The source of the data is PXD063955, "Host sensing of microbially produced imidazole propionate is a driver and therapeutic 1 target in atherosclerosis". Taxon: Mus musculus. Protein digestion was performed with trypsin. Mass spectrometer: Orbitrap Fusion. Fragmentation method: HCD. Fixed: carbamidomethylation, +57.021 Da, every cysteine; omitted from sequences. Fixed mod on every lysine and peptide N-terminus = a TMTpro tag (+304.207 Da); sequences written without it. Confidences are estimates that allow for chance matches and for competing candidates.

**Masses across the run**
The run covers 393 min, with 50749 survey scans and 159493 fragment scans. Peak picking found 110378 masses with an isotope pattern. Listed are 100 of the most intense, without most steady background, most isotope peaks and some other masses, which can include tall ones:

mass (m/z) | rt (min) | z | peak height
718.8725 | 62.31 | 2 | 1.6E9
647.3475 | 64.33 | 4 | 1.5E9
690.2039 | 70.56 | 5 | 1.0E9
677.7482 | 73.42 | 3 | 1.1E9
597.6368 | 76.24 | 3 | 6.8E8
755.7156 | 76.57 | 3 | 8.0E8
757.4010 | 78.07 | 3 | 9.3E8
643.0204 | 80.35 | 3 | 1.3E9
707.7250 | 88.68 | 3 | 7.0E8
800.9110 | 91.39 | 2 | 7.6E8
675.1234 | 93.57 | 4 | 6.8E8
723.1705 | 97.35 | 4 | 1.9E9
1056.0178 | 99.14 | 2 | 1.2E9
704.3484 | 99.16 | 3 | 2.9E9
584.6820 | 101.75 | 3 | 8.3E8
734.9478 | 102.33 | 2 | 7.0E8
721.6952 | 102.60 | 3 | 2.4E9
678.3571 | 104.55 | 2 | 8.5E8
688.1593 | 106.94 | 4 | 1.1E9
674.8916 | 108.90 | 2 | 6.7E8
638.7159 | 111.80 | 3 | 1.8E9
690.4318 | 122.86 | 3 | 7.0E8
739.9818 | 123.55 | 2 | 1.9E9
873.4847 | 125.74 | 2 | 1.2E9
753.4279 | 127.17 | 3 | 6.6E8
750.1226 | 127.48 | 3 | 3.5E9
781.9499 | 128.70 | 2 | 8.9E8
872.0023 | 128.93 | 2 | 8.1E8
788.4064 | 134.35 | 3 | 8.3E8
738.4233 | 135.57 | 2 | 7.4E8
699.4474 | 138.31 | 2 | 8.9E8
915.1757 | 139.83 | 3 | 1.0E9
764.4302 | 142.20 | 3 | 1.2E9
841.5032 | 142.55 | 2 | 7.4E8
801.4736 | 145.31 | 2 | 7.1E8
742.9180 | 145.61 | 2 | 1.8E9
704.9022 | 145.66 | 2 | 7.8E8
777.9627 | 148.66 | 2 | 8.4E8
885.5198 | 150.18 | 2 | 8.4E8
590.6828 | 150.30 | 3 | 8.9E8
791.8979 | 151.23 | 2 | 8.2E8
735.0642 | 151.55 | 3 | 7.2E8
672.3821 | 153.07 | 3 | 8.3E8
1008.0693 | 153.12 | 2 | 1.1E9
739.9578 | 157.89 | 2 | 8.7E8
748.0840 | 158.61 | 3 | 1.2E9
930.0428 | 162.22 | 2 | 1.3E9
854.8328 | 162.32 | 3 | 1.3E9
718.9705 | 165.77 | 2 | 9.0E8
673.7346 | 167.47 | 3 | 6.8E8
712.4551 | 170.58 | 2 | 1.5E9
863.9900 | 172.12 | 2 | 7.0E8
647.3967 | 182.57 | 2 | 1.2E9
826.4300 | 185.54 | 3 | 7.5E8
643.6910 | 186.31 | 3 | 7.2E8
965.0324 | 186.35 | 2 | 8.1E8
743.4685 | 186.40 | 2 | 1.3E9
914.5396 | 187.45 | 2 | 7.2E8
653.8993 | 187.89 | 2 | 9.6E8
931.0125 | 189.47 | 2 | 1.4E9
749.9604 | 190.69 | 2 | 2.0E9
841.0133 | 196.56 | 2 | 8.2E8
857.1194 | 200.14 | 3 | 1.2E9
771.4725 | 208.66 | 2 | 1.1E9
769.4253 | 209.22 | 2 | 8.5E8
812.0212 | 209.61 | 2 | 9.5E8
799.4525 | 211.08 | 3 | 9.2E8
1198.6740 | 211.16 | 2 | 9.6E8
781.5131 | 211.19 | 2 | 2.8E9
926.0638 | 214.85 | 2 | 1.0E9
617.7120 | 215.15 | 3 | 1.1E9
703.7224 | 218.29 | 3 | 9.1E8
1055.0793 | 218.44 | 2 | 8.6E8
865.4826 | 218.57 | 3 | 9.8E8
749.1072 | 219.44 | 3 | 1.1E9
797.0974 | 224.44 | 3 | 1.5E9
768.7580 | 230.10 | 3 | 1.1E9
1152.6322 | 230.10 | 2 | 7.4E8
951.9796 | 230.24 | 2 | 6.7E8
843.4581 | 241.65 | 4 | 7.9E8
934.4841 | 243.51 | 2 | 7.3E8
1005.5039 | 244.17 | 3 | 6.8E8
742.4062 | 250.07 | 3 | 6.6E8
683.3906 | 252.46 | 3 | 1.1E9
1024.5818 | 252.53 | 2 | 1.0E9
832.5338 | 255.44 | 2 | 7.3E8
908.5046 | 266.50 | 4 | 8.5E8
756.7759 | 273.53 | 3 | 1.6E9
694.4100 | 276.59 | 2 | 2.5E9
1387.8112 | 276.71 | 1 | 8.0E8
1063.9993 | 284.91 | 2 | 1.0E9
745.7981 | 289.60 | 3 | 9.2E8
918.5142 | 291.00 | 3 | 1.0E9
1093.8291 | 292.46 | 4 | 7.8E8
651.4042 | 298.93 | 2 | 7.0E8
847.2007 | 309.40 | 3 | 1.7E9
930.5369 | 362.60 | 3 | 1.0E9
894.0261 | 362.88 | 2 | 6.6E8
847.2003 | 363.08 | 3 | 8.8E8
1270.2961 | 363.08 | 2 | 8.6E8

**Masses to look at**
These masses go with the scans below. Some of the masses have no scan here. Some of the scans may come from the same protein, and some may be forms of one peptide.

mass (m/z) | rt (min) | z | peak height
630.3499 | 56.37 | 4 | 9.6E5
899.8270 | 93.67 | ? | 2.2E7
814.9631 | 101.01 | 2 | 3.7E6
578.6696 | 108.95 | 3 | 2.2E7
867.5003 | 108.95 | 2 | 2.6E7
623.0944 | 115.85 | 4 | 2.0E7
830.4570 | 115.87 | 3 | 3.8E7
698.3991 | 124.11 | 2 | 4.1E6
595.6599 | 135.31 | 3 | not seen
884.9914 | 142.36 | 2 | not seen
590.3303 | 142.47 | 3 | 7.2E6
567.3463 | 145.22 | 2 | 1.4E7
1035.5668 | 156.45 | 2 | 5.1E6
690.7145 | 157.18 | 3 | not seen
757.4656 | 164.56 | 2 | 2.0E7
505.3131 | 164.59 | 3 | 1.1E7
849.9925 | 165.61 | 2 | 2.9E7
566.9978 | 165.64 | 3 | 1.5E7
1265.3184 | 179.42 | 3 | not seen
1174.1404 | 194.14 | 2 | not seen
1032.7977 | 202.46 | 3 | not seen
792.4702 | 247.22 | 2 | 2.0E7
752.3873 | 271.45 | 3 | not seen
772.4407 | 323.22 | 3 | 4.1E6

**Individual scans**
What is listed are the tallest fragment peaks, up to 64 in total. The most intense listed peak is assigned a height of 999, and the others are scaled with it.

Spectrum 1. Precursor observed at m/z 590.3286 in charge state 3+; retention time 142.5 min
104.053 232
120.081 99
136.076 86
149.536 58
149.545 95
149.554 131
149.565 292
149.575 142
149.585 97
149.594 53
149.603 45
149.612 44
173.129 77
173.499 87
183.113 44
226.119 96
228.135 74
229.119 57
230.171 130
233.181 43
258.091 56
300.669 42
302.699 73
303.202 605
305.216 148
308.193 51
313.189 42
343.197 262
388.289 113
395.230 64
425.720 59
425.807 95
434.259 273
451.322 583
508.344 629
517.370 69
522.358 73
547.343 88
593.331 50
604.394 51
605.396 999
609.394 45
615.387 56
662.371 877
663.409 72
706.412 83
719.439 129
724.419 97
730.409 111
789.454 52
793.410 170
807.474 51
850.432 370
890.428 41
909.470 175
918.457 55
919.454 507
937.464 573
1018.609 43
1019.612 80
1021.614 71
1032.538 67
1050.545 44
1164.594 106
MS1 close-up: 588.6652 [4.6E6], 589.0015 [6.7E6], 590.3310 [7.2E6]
Labelled peaks:
605.396 → y(3)
662.371 → b(3)
508.344 → y(2)
303.202 → y(3)^2
451.322 → y(1)
937.464 → b(6)
919.454 → b(6)-H2O
850.432 → b(5)
434.259 → b(1)
104.053 → imm M
909.470 → a(6)
793.410 → b(4)
305.216 → cleaved tag
719.439 → y(4)
1164.594 → b(8)
547.343 → b(2)
228.135 → internal-LN
1032.538 → b(7)-H2O
229.119 → internal-ID
1050.545 → b(7)
Peptide: EIDMGSLNPGK (confident)
From: Hexokinase-2 (Hk2, O08528)

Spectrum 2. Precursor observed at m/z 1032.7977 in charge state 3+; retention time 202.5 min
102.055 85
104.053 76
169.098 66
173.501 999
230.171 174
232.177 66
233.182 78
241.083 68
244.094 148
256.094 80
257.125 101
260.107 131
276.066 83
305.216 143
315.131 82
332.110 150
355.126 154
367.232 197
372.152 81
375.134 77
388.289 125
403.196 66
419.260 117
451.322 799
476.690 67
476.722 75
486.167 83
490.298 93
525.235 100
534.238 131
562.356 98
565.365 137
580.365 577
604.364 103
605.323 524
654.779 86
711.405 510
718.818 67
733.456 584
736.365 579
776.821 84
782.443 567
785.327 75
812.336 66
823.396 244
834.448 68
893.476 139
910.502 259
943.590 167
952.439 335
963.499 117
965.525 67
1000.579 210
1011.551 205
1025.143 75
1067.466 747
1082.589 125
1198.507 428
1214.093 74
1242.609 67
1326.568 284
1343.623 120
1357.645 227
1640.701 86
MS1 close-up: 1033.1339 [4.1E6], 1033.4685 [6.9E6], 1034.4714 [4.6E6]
Labelled peaks:
451.322 → y(1)
1067.466 → b(7)
736.365 → b(4)
580.365 → y(2)
782.443 → y(4)
605.323 → b(3)
711.405 → y(3)
1198.507 → b(8)
952.439 → b(6)
1326.568 → b(9)
910.502 → y(5)
823.396 → b(5)
1357.645 → y(9)
1011.551 → y(6)
332.110 → internal-SED
244.094 → internal-QD
305.216 → cleaved tag
893.476 → y(5)-NH3
260.107 → internal-MQ
1082.589 → y(7)
419.260 → b(1)
257.125 → internal-QQ
562.356 → y(2)-H2O
490.298 → b(2)
1640.701 → b(12)
102.055 → imm E
276.066 → internal-DC
315.131 → internal-QDA
372.152 → internal-QQD
375.134 → internal-DMQ
104.053 → imm M
1242.609 → y(8)
Peptide: NADMSEDMQQDAVDCATQAMEK (confident)
From: Dynein light chain 2, cytoplasmic (Dynll2, Q9D0M5)
Apparently also in the isolation window: AEVTEEVEDGKEEDEEEEAENALPIPANK/4 at m/z 1032.27, with y(2) 565.365, b(3) 604.364, y(4) 733.456, y(6) 943.590, b(6) 963.499

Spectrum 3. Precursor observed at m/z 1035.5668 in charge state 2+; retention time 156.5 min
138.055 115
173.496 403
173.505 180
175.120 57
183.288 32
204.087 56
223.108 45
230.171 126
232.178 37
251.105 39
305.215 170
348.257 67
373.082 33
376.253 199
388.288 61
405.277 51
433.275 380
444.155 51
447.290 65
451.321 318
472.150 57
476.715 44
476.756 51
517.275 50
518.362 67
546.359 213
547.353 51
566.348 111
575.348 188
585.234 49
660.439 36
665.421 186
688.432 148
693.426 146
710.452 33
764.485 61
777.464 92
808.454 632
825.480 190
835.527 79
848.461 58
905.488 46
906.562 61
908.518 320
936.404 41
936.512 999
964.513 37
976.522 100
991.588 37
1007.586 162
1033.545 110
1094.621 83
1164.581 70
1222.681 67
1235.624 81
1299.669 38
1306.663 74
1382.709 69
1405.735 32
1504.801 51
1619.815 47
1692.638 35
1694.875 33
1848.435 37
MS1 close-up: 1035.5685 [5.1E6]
Labelled peaks:
451.321 → y(1)
376.253 → b(1)
575.348 → b(3)
665.421 → y(3)
305.215 → cleaved tag
688.432 → b(4)
566.348 → y(2)
1033.545 → b(8)
976.522 → b(7)
1094.621 → y(8)
1235.624 → b(10)
835.527 → y(5)
1306.663 → b(11)
1164.581 → b(9)
1382.709 → y(11)
348.257 → a(1)
1222.681 → y(10)
447.290 → b(2)
764.485 → y(4)
906.562 → y(6)
848.461 → b(5)
547.353 → a(3)
1504.801 → b(13)
1619.815 → b(14)
905.488 → b(6)
660.439 → a(4)
1694.875 → y(14)
1405.735 → b(12)
Peptide: AAQLCGAGMAAVVDK (confident)
From: Hexokinase-2 (Hk2, O08528)

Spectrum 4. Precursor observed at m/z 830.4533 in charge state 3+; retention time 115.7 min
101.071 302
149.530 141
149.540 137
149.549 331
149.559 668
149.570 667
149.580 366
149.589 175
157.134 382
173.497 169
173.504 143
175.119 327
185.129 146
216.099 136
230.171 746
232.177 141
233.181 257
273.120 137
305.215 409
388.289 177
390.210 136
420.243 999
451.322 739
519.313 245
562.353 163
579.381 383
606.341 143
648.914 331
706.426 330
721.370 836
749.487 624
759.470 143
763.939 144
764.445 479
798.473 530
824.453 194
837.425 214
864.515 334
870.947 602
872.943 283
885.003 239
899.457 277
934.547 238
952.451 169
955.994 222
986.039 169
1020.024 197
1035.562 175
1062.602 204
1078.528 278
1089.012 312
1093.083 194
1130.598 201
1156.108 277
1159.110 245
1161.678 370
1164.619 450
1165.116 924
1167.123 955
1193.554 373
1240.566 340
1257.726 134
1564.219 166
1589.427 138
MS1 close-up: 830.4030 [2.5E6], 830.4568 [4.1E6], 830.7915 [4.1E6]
Labelled peaks:
420.243 → b(1)
721.370 → b(4)
451.322 → y(1)
749.487 → y(4)
870.947 → b(10)^2
305.215 → cleaved tag
579.381 → y(2)
1193.554 → b(8)
864.515 → y(5)
648.914 → y(6)^2
706.426 → y(7)^2
101.071 → imm Q
1078.528 → b(7)
899.457 → b(11)^2
519.313 → b(2)
885.003 → y(10)^2
955.994 → b(12)^2
1020.024 → b(13)^2
824.453 → precursor-H2O^3
1035.562 → y(13)^2
986.039 → y(12)^2
562.353 → y(2)-NH3
763.939 → y(8)^2
606.341 → b(3)
Peptide: DVSDIEDDKDGIQK (confident)
From: Hexokinase-2 (Hk2, O08528)

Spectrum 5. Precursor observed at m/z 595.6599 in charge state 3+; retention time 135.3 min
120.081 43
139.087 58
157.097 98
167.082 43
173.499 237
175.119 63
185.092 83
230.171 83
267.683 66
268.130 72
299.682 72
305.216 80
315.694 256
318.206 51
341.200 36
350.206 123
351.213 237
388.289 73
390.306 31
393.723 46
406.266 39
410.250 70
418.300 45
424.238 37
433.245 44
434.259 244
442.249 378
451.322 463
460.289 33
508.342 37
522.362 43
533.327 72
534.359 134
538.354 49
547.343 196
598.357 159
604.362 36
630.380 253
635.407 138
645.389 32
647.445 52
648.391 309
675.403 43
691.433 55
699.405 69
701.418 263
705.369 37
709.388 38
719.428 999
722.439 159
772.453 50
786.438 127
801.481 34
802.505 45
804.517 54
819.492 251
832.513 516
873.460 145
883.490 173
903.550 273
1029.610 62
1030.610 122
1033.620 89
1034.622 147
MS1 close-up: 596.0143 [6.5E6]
Against scan 1, this peptide measures about 15.99 Da heavier. Shared peaks include that scan's b(1), b(2), y(1) and y(2).
Labelled peaks:
832.513 → y(5)
451.322 → y(1)
434.259 → b(1)
547.343 → b(2)
305.216 → cleaved tag
406.266 → a(1)
508.342 → y(2)
460.289 → y(6)^2
Peptide: EIDM[Oxidation]GSLNPGK (probable)
From: Hexokinase-2 (Hk2, O08528)
Apparently also in the isolation window: EITALAPSTM[Oxidation]K/3 at m/z 596.01, with y(2) 598.357, b(3) 648.391, y(3) 699.405, b(4) 719.428, y(4) 786.438, y(5) 883.490, b(6) 903.550

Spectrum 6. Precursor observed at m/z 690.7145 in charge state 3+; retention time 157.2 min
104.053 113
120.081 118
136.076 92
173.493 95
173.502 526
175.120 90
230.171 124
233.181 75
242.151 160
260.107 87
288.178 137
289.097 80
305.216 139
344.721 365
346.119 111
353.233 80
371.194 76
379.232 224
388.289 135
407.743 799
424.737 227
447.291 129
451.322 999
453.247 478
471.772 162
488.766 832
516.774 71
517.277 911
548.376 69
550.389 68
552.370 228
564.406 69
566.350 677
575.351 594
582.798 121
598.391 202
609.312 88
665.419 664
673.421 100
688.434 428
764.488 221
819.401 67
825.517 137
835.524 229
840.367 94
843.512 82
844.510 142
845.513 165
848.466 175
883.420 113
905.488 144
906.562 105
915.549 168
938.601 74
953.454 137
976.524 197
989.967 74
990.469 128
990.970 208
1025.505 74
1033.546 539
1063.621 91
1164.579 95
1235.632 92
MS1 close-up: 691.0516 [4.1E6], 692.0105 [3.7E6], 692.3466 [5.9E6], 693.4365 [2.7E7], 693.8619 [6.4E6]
Same neutral mass as scan 3, in a different charge state. The peaks in common include scan 3's b(9), b(10), y(1), y(2), y(3), y(4), y(5) and y(6).
Labelled peaks:
451.322 → y(1)
566.350 → y(2)
665.419 → y(3)
575.351 → b(3)
1033.546 → b(8)
688.434 → b(4)
835.524 → y(5)
764.488 → y(4)
976.524 → b(7)
848.466 → b(5)
242.151 → internal-AAV
905.488 → b(6)
305.216 → cleaved tag
447.291 → b(2)
104.053 → imm M
346.119 → internal-CGAG
906.562 → y(6)
1164.579 → b(9)
1235.632 → b(10)
260.107 → internal-AGM
289.097 → internal-CGA
Peptide: AAQLCGAGMAAVVDK (confident)
From: Hexokinase-2 (Hk2, O08528)

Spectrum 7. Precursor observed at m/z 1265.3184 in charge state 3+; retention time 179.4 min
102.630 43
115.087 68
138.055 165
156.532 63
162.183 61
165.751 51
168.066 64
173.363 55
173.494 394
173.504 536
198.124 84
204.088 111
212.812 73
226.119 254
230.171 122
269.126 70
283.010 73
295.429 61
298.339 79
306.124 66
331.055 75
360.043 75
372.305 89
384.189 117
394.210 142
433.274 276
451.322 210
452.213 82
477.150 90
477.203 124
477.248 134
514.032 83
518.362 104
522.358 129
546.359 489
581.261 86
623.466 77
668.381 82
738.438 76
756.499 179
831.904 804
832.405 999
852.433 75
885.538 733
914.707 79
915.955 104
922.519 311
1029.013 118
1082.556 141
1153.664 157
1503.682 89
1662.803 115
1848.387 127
Labelled peaks:
832.405 → y(12)^2+i
831.904 → y(12)^2
885.538 → b(5)
546.359 → b(2)
922.519 → y(6)
433.274 → b(1)
226.119 → internal-PQ
451.322 → y(1)
756.499 → b(4)
1153.664 → b(8)
394.210 → internal-PQPA
1082.556 → y(7)
522.358 → y(2)
384.189 → internal-PTGQ
1662.803 → y(12)
518.362 → a(2)
915.955 → y(14)^2
581.261 → internal-PPQEE
198.124 → internal-PQ-CO
452.213 → internal-PPQE
738.438 → y(4)
269.126 → internal-PGN
Peptide: QLPLEPGNPTGQISPQPAPPQEECPSSEAK isolated at M+2 (likely); alternatively QLPLEPGNPTGQISPQ[Deamidated]PAPPQEECPSSEAK isolated at M+1 (unlikely)
The 1 Da shift has two readings: isotope or deamidation.
From: MAP7 domain-containing protein 1 (Map7d1, A2AJI0)

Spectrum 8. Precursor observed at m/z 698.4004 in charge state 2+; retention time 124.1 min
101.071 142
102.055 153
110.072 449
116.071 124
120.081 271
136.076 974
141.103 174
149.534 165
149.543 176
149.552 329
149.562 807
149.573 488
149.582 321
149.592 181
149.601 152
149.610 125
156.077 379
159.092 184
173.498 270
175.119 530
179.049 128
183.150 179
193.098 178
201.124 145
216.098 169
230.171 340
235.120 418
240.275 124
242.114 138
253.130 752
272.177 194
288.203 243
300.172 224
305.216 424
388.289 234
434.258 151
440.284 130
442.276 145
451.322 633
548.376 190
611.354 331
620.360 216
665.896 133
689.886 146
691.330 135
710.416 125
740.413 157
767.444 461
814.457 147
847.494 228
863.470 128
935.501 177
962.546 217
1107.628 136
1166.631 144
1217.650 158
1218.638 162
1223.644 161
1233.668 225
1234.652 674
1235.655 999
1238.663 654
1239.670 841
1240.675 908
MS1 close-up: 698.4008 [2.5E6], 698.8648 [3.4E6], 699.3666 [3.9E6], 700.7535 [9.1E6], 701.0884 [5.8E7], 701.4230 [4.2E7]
Labelled peaks:
175.119 → y(1)
305.216 → cleaved tag
120.081 → imm F
847.494 → b(5)
962.546 → y(8)
620.360 → b(3)
102.055 → imm E
434.258 → b(1)
689.886 → precursor-NH3^2
101.071 → imm Q
1107.628 → b(7)
863.470 → y(7)
Peptide: EVSVQFLNR (probable)
From: Probable ATP-dependent RNA helicase DDX10 (Ddx10, Q80Y44)

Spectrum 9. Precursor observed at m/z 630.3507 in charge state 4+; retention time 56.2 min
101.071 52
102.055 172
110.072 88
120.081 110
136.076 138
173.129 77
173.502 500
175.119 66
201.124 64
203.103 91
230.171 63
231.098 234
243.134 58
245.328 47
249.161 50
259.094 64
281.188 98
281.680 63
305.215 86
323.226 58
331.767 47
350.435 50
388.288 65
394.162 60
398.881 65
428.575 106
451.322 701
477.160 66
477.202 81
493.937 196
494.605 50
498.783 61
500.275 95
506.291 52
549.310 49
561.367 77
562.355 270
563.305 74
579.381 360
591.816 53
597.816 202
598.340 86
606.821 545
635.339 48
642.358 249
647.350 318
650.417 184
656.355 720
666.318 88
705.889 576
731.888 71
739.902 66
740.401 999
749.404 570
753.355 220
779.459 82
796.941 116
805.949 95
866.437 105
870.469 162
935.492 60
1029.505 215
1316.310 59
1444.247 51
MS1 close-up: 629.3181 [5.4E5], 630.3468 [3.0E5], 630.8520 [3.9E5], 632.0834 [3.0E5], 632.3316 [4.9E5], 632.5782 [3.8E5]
Labelled peaks:
740.401 → b(11)-H2O^2
656.355 → b(9)^2
451.322 → y(1)
705.889 → b(10)^2
749.404 → b(11)^2
606.821 → b(8)^2
579.381 → y(2)
562.355 → y(2)-NH3
231.098 → internal-TE
597.816 → b(8)-H2O^2
650.417 → y(3)
102.055 → imm E
870.469 → b(13)^2
796.941 → b(12)-H2O^2
805.949 → b(12)^2
203.103 → internal-TE-CO
110.072 → imm H
305.215 → cleaved tag
779.459 → y(4)
561.367 → y(2)-H2O
173.129 → internal-SI-CO
563.305 → b(7)^2
201.124 → internal-SI
259.094 → internal-EE
281.680 → y(2)-NH3^2
498.783 → b(6)^2
243.134 → internal-IE
101.071 → imm Q
Peptide: AREPHTESVVSIEEAQK (confident)
From: Probable ATP-dependent RNA helicase DDX10 (Ddx10, Q80Y44)

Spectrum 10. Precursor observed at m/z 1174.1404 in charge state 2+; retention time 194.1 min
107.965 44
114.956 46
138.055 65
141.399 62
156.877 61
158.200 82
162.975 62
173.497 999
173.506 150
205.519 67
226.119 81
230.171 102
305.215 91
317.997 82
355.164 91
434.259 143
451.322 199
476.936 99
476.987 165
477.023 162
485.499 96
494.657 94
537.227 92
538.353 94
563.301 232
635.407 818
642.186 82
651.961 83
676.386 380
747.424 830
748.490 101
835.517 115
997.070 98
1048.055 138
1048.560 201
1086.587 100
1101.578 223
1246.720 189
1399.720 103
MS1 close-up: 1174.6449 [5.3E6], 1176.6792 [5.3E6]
Labelled peaks:
747.424 → b(4)
635.407 → y(3)
676.386 → b(3)
563.301 → b(2)
1101.578 → b(7)
451.322 → y(1)
1246.720 → y(8)
434.259 → b(1)
835.517 → y(5)
748.490 → y(4)
538.353 → y(2)
355.164 → internal-PQE
305.215 → cleaved tag
226.119 → internal-PQ
Peptide: EELAPQEPQWSLPSK (confident)
From: MAP7 domain-containing protein 1 (Map7d1, A2AJI0)

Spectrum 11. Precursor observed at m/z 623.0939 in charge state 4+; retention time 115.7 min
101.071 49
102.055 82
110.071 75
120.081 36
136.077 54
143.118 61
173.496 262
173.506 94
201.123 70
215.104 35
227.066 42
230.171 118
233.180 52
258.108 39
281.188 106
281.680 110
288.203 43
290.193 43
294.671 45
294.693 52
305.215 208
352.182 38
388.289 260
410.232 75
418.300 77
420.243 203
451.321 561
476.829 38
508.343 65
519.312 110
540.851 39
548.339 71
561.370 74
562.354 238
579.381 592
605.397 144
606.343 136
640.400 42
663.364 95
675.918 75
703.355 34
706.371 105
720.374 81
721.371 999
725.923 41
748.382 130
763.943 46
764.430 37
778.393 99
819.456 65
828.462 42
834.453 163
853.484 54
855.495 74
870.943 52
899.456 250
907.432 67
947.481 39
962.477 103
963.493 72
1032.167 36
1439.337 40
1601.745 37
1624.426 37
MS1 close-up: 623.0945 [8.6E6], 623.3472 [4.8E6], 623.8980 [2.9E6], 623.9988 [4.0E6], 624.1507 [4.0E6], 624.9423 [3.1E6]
The same neutral mass as scan 4, in a different charge state and at about the same time. Shared peaks include scan 4's b(2), b(3), b(4), b(10)^2, b(11)^2, y(1), y(2) and y(8)^2.
Labelled peaks:
721.371 → b(4)
579.381 → y(2)
451.321 → y(1)
899.456 → b(11)^2
562.354 → y(2)-NH3
305.215 → cleaved tag
420.243 → b(1)
834.453 → b(5)
606.343 → b(3)
281.680 → y(2)-NH3^2
519.312 → b(2)
778.393 → internal-DDKD
663.364 → internal-DDK
102.055 → imm E
561.370 → y(2)-H2O
963.493 → b(6)
548.339 → internal-DK
819.456 → y(9)-H2O^2
870.943 → b(10)^2
101.071 → imm Q
763.943 → y(8)^2
290.193 → y(2)^2
828.462 → y(9)^2
640.400 → y(6)-NH3^2
947.481 → b(12)-NH3^2
703.355 → b(4)-H2O
Peptide: DVSDIEDDKDGIQK (confident)
From: Hexokinase-2 (Hk2, O08528)

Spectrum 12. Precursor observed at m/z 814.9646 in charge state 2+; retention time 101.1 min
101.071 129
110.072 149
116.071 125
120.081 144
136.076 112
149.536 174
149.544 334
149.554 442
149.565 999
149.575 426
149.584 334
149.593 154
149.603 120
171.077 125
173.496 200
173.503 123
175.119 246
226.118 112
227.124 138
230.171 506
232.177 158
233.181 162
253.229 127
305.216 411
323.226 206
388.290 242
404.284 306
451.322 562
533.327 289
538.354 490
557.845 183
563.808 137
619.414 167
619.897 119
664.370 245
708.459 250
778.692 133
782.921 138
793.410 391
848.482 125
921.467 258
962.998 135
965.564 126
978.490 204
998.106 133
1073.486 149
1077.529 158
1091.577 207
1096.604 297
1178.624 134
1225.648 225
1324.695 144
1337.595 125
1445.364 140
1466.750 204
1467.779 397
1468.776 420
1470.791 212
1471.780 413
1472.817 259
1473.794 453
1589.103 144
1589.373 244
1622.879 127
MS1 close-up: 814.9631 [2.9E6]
Labelled peaks:
451.322 → y(1)
538.354 → y(2)
305.216 → cleaved tag
793.410 → b(4)
404.284 → b(1)
1096.604 → y(7)
533.327 → b(2)
921.467 → b(5)
708.459 → y(4)
664.370 → b(3)
1225.648 → y(8)
1091.577 → b(7)
978.490 → b(6)
101.071 → imm Q
965.564 → y(6)
Peptide: VEMEQGLSK (confident)
From: Hexokinase-2 (Hk2, O08528)

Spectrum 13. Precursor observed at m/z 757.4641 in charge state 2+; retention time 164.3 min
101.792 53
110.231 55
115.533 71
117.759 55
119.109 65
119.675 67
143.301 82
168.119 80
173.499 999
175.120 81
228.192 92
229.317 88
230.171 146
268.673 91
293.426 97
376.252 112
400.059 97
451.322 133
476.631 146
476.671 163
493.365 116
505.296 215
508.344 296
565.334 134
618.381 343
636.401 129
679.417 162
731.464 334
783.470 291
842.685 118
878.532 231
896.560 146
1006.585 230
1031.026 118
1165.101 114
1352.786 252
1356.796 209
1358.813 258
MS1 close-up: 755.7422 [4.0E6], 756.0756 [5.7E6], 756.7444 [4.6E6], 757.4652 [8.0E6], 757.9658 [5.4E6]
Labelled peaks:
618.381 → b(3)
731.464 → b(4)
508.344 → y(2)
783.470 → y(4)
878.532 → b(5)
1006.585 → b(6)
505.296 → b(2)
896.560 → y(5)
451.322 → y(1)
636.401 → y(3)
376.252 → b(1)
Peptide: AELLFQGK (confident)
From: Hexokinase-2 (Hk2, O08528)

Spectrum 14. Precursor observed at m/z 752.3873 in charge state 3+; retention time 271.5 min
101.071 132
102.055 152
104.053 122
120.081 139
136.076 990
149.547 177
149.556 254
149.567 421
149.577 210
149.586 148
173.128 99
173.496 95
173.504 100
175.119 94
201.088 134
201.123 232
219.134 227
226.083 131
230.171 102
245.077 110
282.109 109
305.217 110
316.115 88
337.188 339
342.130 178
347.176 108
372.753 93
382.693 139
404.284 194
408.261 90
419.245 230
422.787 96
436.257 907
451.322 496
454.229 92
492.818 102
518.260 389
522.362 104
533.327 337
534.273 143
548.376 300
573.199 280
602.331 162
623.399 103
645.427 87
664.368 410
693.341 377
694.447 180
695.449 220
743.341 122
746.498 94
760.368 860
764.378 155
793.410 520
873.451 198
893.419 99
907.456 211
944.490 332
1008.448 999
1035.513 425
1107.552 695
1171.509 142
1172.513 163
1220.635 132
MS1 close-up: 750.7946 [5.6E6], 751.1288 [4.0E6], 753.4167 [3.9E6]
Labelled peaks:
136.076 → imm Y
760.368 → y(6)
1107.552 → y(9)
793.410 → b(4)
1035.513 → b(6)
664.368 → b(3)
533.327 → b(2)
944.490 → y(8)
419.245 → y(3)
907.456 → b(5)
873.451 → y(7)
404.284 → b(1)
342.130 → internal-PED
102.055 → imm E
534.273 → y(4)
101.071 → imm Q
1220.635 → y(10)
743.341 → y(6)-NH3
104.053 → imm M
305.217 → cleaved tag
175.119 → y(1)
Peptide: VEMENQIYAIPEDIMR (confident)
From: Hexokinase-2 (Hk2, O08528)

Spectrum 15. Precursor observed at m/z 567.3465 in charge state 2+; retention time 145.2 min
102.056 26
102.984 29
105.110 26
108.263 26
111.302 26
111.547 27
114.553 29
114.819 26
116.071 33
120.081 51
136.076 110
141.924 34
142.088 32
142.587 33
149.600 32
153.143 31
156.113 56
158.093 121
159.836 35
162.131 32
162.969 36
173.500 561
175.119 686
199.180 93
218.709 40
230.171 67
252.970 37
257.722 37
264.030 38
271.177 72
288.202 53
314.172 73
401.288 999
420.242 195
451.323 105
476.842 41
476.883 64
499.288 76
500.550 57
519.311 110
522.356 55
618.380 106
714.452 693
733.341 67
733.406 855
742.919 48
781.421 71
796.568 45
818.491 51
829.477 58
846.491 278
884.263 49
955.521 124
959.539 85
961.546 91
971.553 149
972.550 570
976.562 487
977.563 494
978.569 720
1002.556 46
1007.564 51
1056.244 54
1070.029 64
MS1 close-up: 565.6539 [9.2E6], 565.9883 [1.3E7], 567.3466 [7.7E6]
Labelled peaks:
401.288 → y(3)
733.406 → b(4)
714.452 → y(6)
175.119 → y(1)
846.491 → b(5)
420.242 → b(1)
158.093 → y(1)-NH3
519.311 → b(2)
618.380 → b(3)
499.288 → y(4)-NH3
314.172 → internal-VVD
271.177 → y(2)-NH3
288.202 → y(2)
818.491 → a(5)
Peptide: DVVDLIR (confident)
From: Hexokinase-2 (Hk2, O08528) (or a close relative)

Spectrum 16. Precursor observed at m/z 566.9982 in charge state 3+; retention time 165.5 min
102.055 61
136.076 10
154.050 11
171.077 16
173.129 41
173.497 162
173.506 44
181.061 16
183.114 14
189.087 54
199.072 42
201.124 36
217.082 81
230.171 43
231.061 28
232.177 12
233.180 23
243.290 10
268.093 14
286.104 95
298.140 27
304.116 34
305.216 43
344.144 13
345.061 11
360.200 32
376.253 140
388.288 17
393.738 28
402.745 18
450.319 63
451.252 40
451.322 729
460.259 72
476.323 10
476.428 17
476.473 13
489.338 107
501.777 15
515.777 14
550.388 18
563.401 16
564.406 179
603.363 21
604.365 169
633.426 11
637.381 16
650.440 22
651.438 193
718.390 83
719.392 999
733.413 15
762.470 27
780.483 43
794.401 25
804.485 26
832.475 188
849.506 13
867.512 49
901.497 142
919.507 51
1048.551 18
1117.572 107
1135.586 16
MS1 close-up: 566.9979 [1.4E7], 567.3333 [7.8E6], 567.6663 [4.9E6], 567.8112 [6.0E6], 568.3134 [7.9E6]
Labelled peaks:
719.392 → b(4)
451.322 → y(1)
651.438 → y(3)
832.475 → b(5)
564.406 → y(2)
604.365 → b(3)
901.497 → b(6)-H2O
376.253 → b(1)
1117.572 → b(8)-H2O
489.338 → b(2)
286.104 → internal-SES-H2O
217.082 → internal-SE
102.055 → imm E
189.087 → internal-SE-CO
919.507 → b(6)
867.512 → y(5)
305.216 → cleaved tag
780.483 → y(4)
199.072 → internal-SE-H2O
173.129 → internal-IS-CO
201.124 → internal-IS
304.116 → internal-SES
231.061 → internal-DD
762.470 → y(4)-H2O
804.485 → a(5)
1048.551 → b(7)
1135.586 → b(8)
183.114 → internal-IS-H2O
344.144 → internal-LDD
849.506 → y(5)-H2O
633.426 → y(3)-H2O
Peptide: ALDDISESIK (confident)
From: Oligoribonuclease, mitochondrial (Rexo2, Q9D8S4)

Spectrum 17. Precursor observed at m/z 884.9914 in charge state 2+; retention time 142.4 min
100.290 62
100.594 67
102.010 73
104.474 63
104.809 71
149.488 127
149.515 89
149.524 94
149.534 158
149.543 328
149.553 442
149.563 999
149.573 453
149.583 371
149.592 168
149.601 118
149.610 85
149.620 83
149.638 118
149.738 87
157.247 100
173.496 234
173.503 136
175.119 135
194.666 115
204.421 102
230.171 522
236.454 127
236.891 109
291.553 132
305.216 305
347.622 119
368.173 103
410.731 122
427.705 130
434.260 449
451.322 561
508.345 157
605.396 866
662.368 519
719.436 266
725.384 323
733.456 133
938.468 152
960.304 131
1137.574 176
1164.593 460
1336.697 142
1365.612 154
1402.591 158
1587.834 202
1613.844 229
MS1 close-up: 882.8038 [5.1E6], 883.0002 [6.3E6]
The same neutral mass as scan 1, in a different charge state and at about the same time. The peaks in common include that scan's b(1), b(3), b(8), y(1), y(2), y(3) and y(4).
Labelled peaks:
605.396 → y(3)
451.322 → y(1)
662.368 → b(3)
1164.593 → b(8)
434.260 → b(1)
305.216 → cleaved tag
719.436 → y(4)
508.345 → y(2)
Peptide: EIDMGSLNPGK (confident)
From: Hexokinase-2 (Hk2, O08528)

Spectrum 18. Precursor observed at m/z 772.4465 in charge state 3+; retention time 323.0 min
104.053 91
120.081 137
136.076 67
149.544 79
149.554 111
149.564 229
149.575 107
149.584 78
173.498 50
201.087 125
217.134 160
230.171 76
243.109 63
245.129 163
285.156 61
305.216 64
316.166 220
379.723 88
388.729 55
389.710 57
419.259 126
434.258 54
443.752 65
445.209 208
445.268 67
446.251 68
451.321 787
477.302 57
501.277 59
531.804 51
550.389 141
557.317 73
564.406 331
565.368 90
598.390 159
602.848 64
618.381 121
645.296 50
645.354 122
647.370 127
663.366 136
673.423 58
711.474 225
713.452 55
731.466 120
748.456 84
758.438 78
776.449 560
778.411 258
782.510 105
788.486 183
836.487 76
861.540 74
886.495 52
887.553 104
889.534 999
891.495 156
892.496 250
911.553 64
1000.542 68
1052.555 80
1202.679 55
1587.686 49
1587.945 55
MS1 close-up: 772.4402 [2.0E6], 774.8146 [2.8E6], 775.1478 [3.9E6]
Labelled peaks:
889.534 → b(6)
451.321 → y(1)
776.449 → b(5)
564.406 → y(2)
711.474 → y(3)
316.166 → internal-PFA
445.209 → internal-PFAE
245.129 → internal-PF
217.134 → internal-PF-CO
120.081 → imm F
663.366 → b(4)
201.087 → internal-AE
645.354 → b(4)-H2O
782.510 → y(4)
748.456 → a(5)
758.438 → b(5)-H2O
861.540 → a(6)
911.553 → y(5)
305.216 → cleaved tag
477.302 → b(2)
Peptide: TAEGLLPFAEAEAFLK (confident)
From: MAP7 domain-containing protein 1 (Map7d1, A2AJI0)

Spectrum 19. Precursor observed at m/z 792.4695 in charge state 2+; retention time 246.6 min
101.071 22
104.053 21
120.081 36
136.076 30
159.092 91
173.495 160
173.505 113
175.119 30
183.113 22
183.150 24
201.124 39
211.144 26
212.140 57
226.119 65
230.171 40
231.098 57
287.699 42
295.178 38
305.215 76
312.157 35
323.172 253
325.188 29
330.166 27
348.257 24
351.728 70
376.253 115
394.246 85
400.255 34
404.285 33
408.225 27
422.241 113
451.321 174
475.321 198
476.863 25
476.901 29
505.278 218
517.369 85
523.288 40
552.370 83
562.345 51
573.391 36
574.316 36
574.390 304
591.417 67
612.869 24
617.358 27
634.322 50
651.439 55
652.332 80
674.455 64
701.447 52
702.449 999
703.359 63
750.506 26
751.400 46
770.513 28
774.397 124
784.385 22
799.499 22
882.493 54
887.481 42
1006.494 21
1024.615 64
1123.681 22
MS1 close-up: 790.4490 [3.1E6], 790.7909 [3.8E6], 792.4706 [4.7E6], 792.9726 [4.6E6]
Labelled peaks:
702.449 → b(4)
574.390 → b(3)
323.172 → internal-QPP
475.321 → b(2)
376.253 → b(1)
422.241 → internal-VQPP
652.332 → internal-PPQVTE
305.215 → cleaved tag
674.455 → a(4)
1024.615 → b(7)
882.493 → y(8)
523.288 → internal-PPQVT
312.157 → internal-VTE-H2O
325.188 → internal-VQP
330.166 → internal-VTE
348.257 → a(1)
1123.681 → b(8)
101.071 → imm Q
799.499 → b(5)
Peptide: AVVQPPQVTEVL (confident)
From: MAP7 domain-containing protein 1 (Map7d1, A2AJI0)

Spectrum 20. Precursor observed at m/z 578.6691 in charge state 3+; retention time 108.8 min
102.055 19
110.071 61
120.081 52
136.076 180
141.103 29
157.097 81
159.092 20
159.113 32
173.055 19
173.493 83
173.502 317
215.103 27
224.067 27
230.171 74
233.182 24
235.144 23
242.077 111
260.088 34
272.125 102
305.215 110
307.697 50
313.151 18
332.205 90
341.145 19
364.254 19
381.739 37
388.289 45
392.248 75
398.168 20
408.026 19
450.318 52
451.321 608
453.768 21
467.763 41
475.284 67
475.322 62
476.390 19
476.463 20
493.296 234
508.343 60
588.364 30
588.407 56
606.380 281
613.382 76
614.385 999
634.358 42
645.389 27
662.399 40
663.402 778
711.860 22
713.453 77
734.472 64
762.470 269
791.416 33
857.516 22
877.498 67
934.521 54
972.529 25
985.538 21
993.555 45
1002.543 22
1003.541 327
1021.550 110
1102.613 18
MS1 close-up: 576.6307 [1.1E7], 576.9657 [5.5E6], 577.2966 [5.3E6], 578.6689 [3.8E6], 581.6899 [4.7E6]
Labelled peaks:
614.385 → y(2)
663.402 → b(4)
451.321 → y(1)
1003.541 → b(8)-H2O
606.380 → b(3)
762.470 → b(5)
493.296 → b(2)
136.076 → imm Y
242.077 → internal-DGS-H2O
1021.550 → b(8)
305.215 → cleaved tag
272.125 → internal-GVD
157.097 → internal-GV
713.453 → y(3)
392.248 → b(1)
877.498 → b(6)
475.284 → b(2)-H2O
734.472 → a(5)
934.521 → b(7)
307.697 → y(2)^2
993.555 → a(8)
260.088 → internal-DGS
588.364 → b(3)-H2O
215.103 → internal-VD
645.389 → b(4)-H2O
972.529 → y(6)
857.516 → y(5)
173.055 → internal-DG
364.254 → a(1)
1102.613 → b(9)-H2O
Peptide: STIGVDGSVYK (confident)
From: Hexokinase-2 (Hk2, O08528)

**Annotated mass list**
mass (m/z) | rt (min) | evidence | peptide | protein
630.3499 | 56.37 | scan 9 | AREPHTESVVSIEEAQK | Ddx10
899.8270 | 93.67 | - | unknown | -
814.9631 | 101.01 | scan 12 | VEMEQGLSK | Hk2
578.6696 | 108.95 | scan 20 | STIGVDGSVYK | Hk2
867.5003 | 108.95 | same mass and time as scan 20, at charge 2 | STIGVDGSVYK | Hk2
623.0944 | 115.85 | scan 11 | DVSDIEDDKDGIQK | Hk2
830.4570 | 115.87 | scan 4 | DVSDIEDDKDGIQK | Hk2
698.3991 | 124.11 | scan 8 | EVSVQFLNR | Ddx10
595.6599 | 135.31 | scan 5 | EIDM[Oxidation]GSLNPGK | Hk2
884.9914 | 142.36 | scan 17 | EIDMGSLNPGK | Hk2
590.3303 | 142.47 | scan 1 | EIDMGSLNPGK | Hk2
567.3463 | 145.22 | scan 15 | DVVDLIR | Hk2 (or a close relative)
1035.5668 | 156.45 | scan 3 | AAQLCGAGMAAVVDK | Hk2
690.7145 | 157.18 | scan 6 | AAQLCGAGMAAVVDK | Hk2
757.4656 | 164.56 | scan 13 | AELLFQGK | Hk2
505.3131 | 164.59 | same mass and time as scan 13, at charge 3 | AELLFQGK | Hk2
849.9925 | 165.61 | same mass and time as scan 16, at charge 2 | ALDDISESIK | Rexo2
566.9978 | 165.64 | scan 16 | ALDDISESIK | Rexo2
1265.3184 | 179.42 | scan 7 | QLPLEPGNPTGQISPQPAPPQEECPSSEAK isolated at M+2 (uncertain) | Map7d1
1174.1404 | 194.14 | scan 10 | EELAPQEPQWSLPSK | Map7d1
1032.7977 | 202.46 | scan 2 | NADMSEDMQQDAVDCATQAMEK | Dynll2
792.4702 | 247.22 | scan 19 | AVVQPPQVTEVL | Map7d1
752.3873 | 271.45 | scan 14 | VEMENQIYAIPEDIMR | Hk2
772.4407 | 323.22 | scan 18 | TAEGLLPFAEAEAFLK | Map7d1

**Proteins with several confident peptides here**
- Scans 1, 3, 4, 5, 6, 11, 12, 13, 14, 15, 17 and 20: 8 peptides of Hexokinase-2 (Hk2, O08528). These scans cover residues 105-120, 184-190, 280-290, 316-323, 338-351, 408-418, 493-501 and 830-844 of its 917 residues. 1 of the peptides could also come from a close relative.
- Scans 7, 10, 18 and 19: 4 peptides of MAP7 domain-containing protein 1 (Map7d1, A2AJI0). These scans cover residues 65-94, 769-783, 818-833 and 835-846 of its 846 residues.
- Scans 8 and 9: 2 peptides of Probable ATP-dependent RNA helicase DDX10 (Ddx10, Q80Y44). These scans cover residues 599-615 and 618-626 of its 875 residues.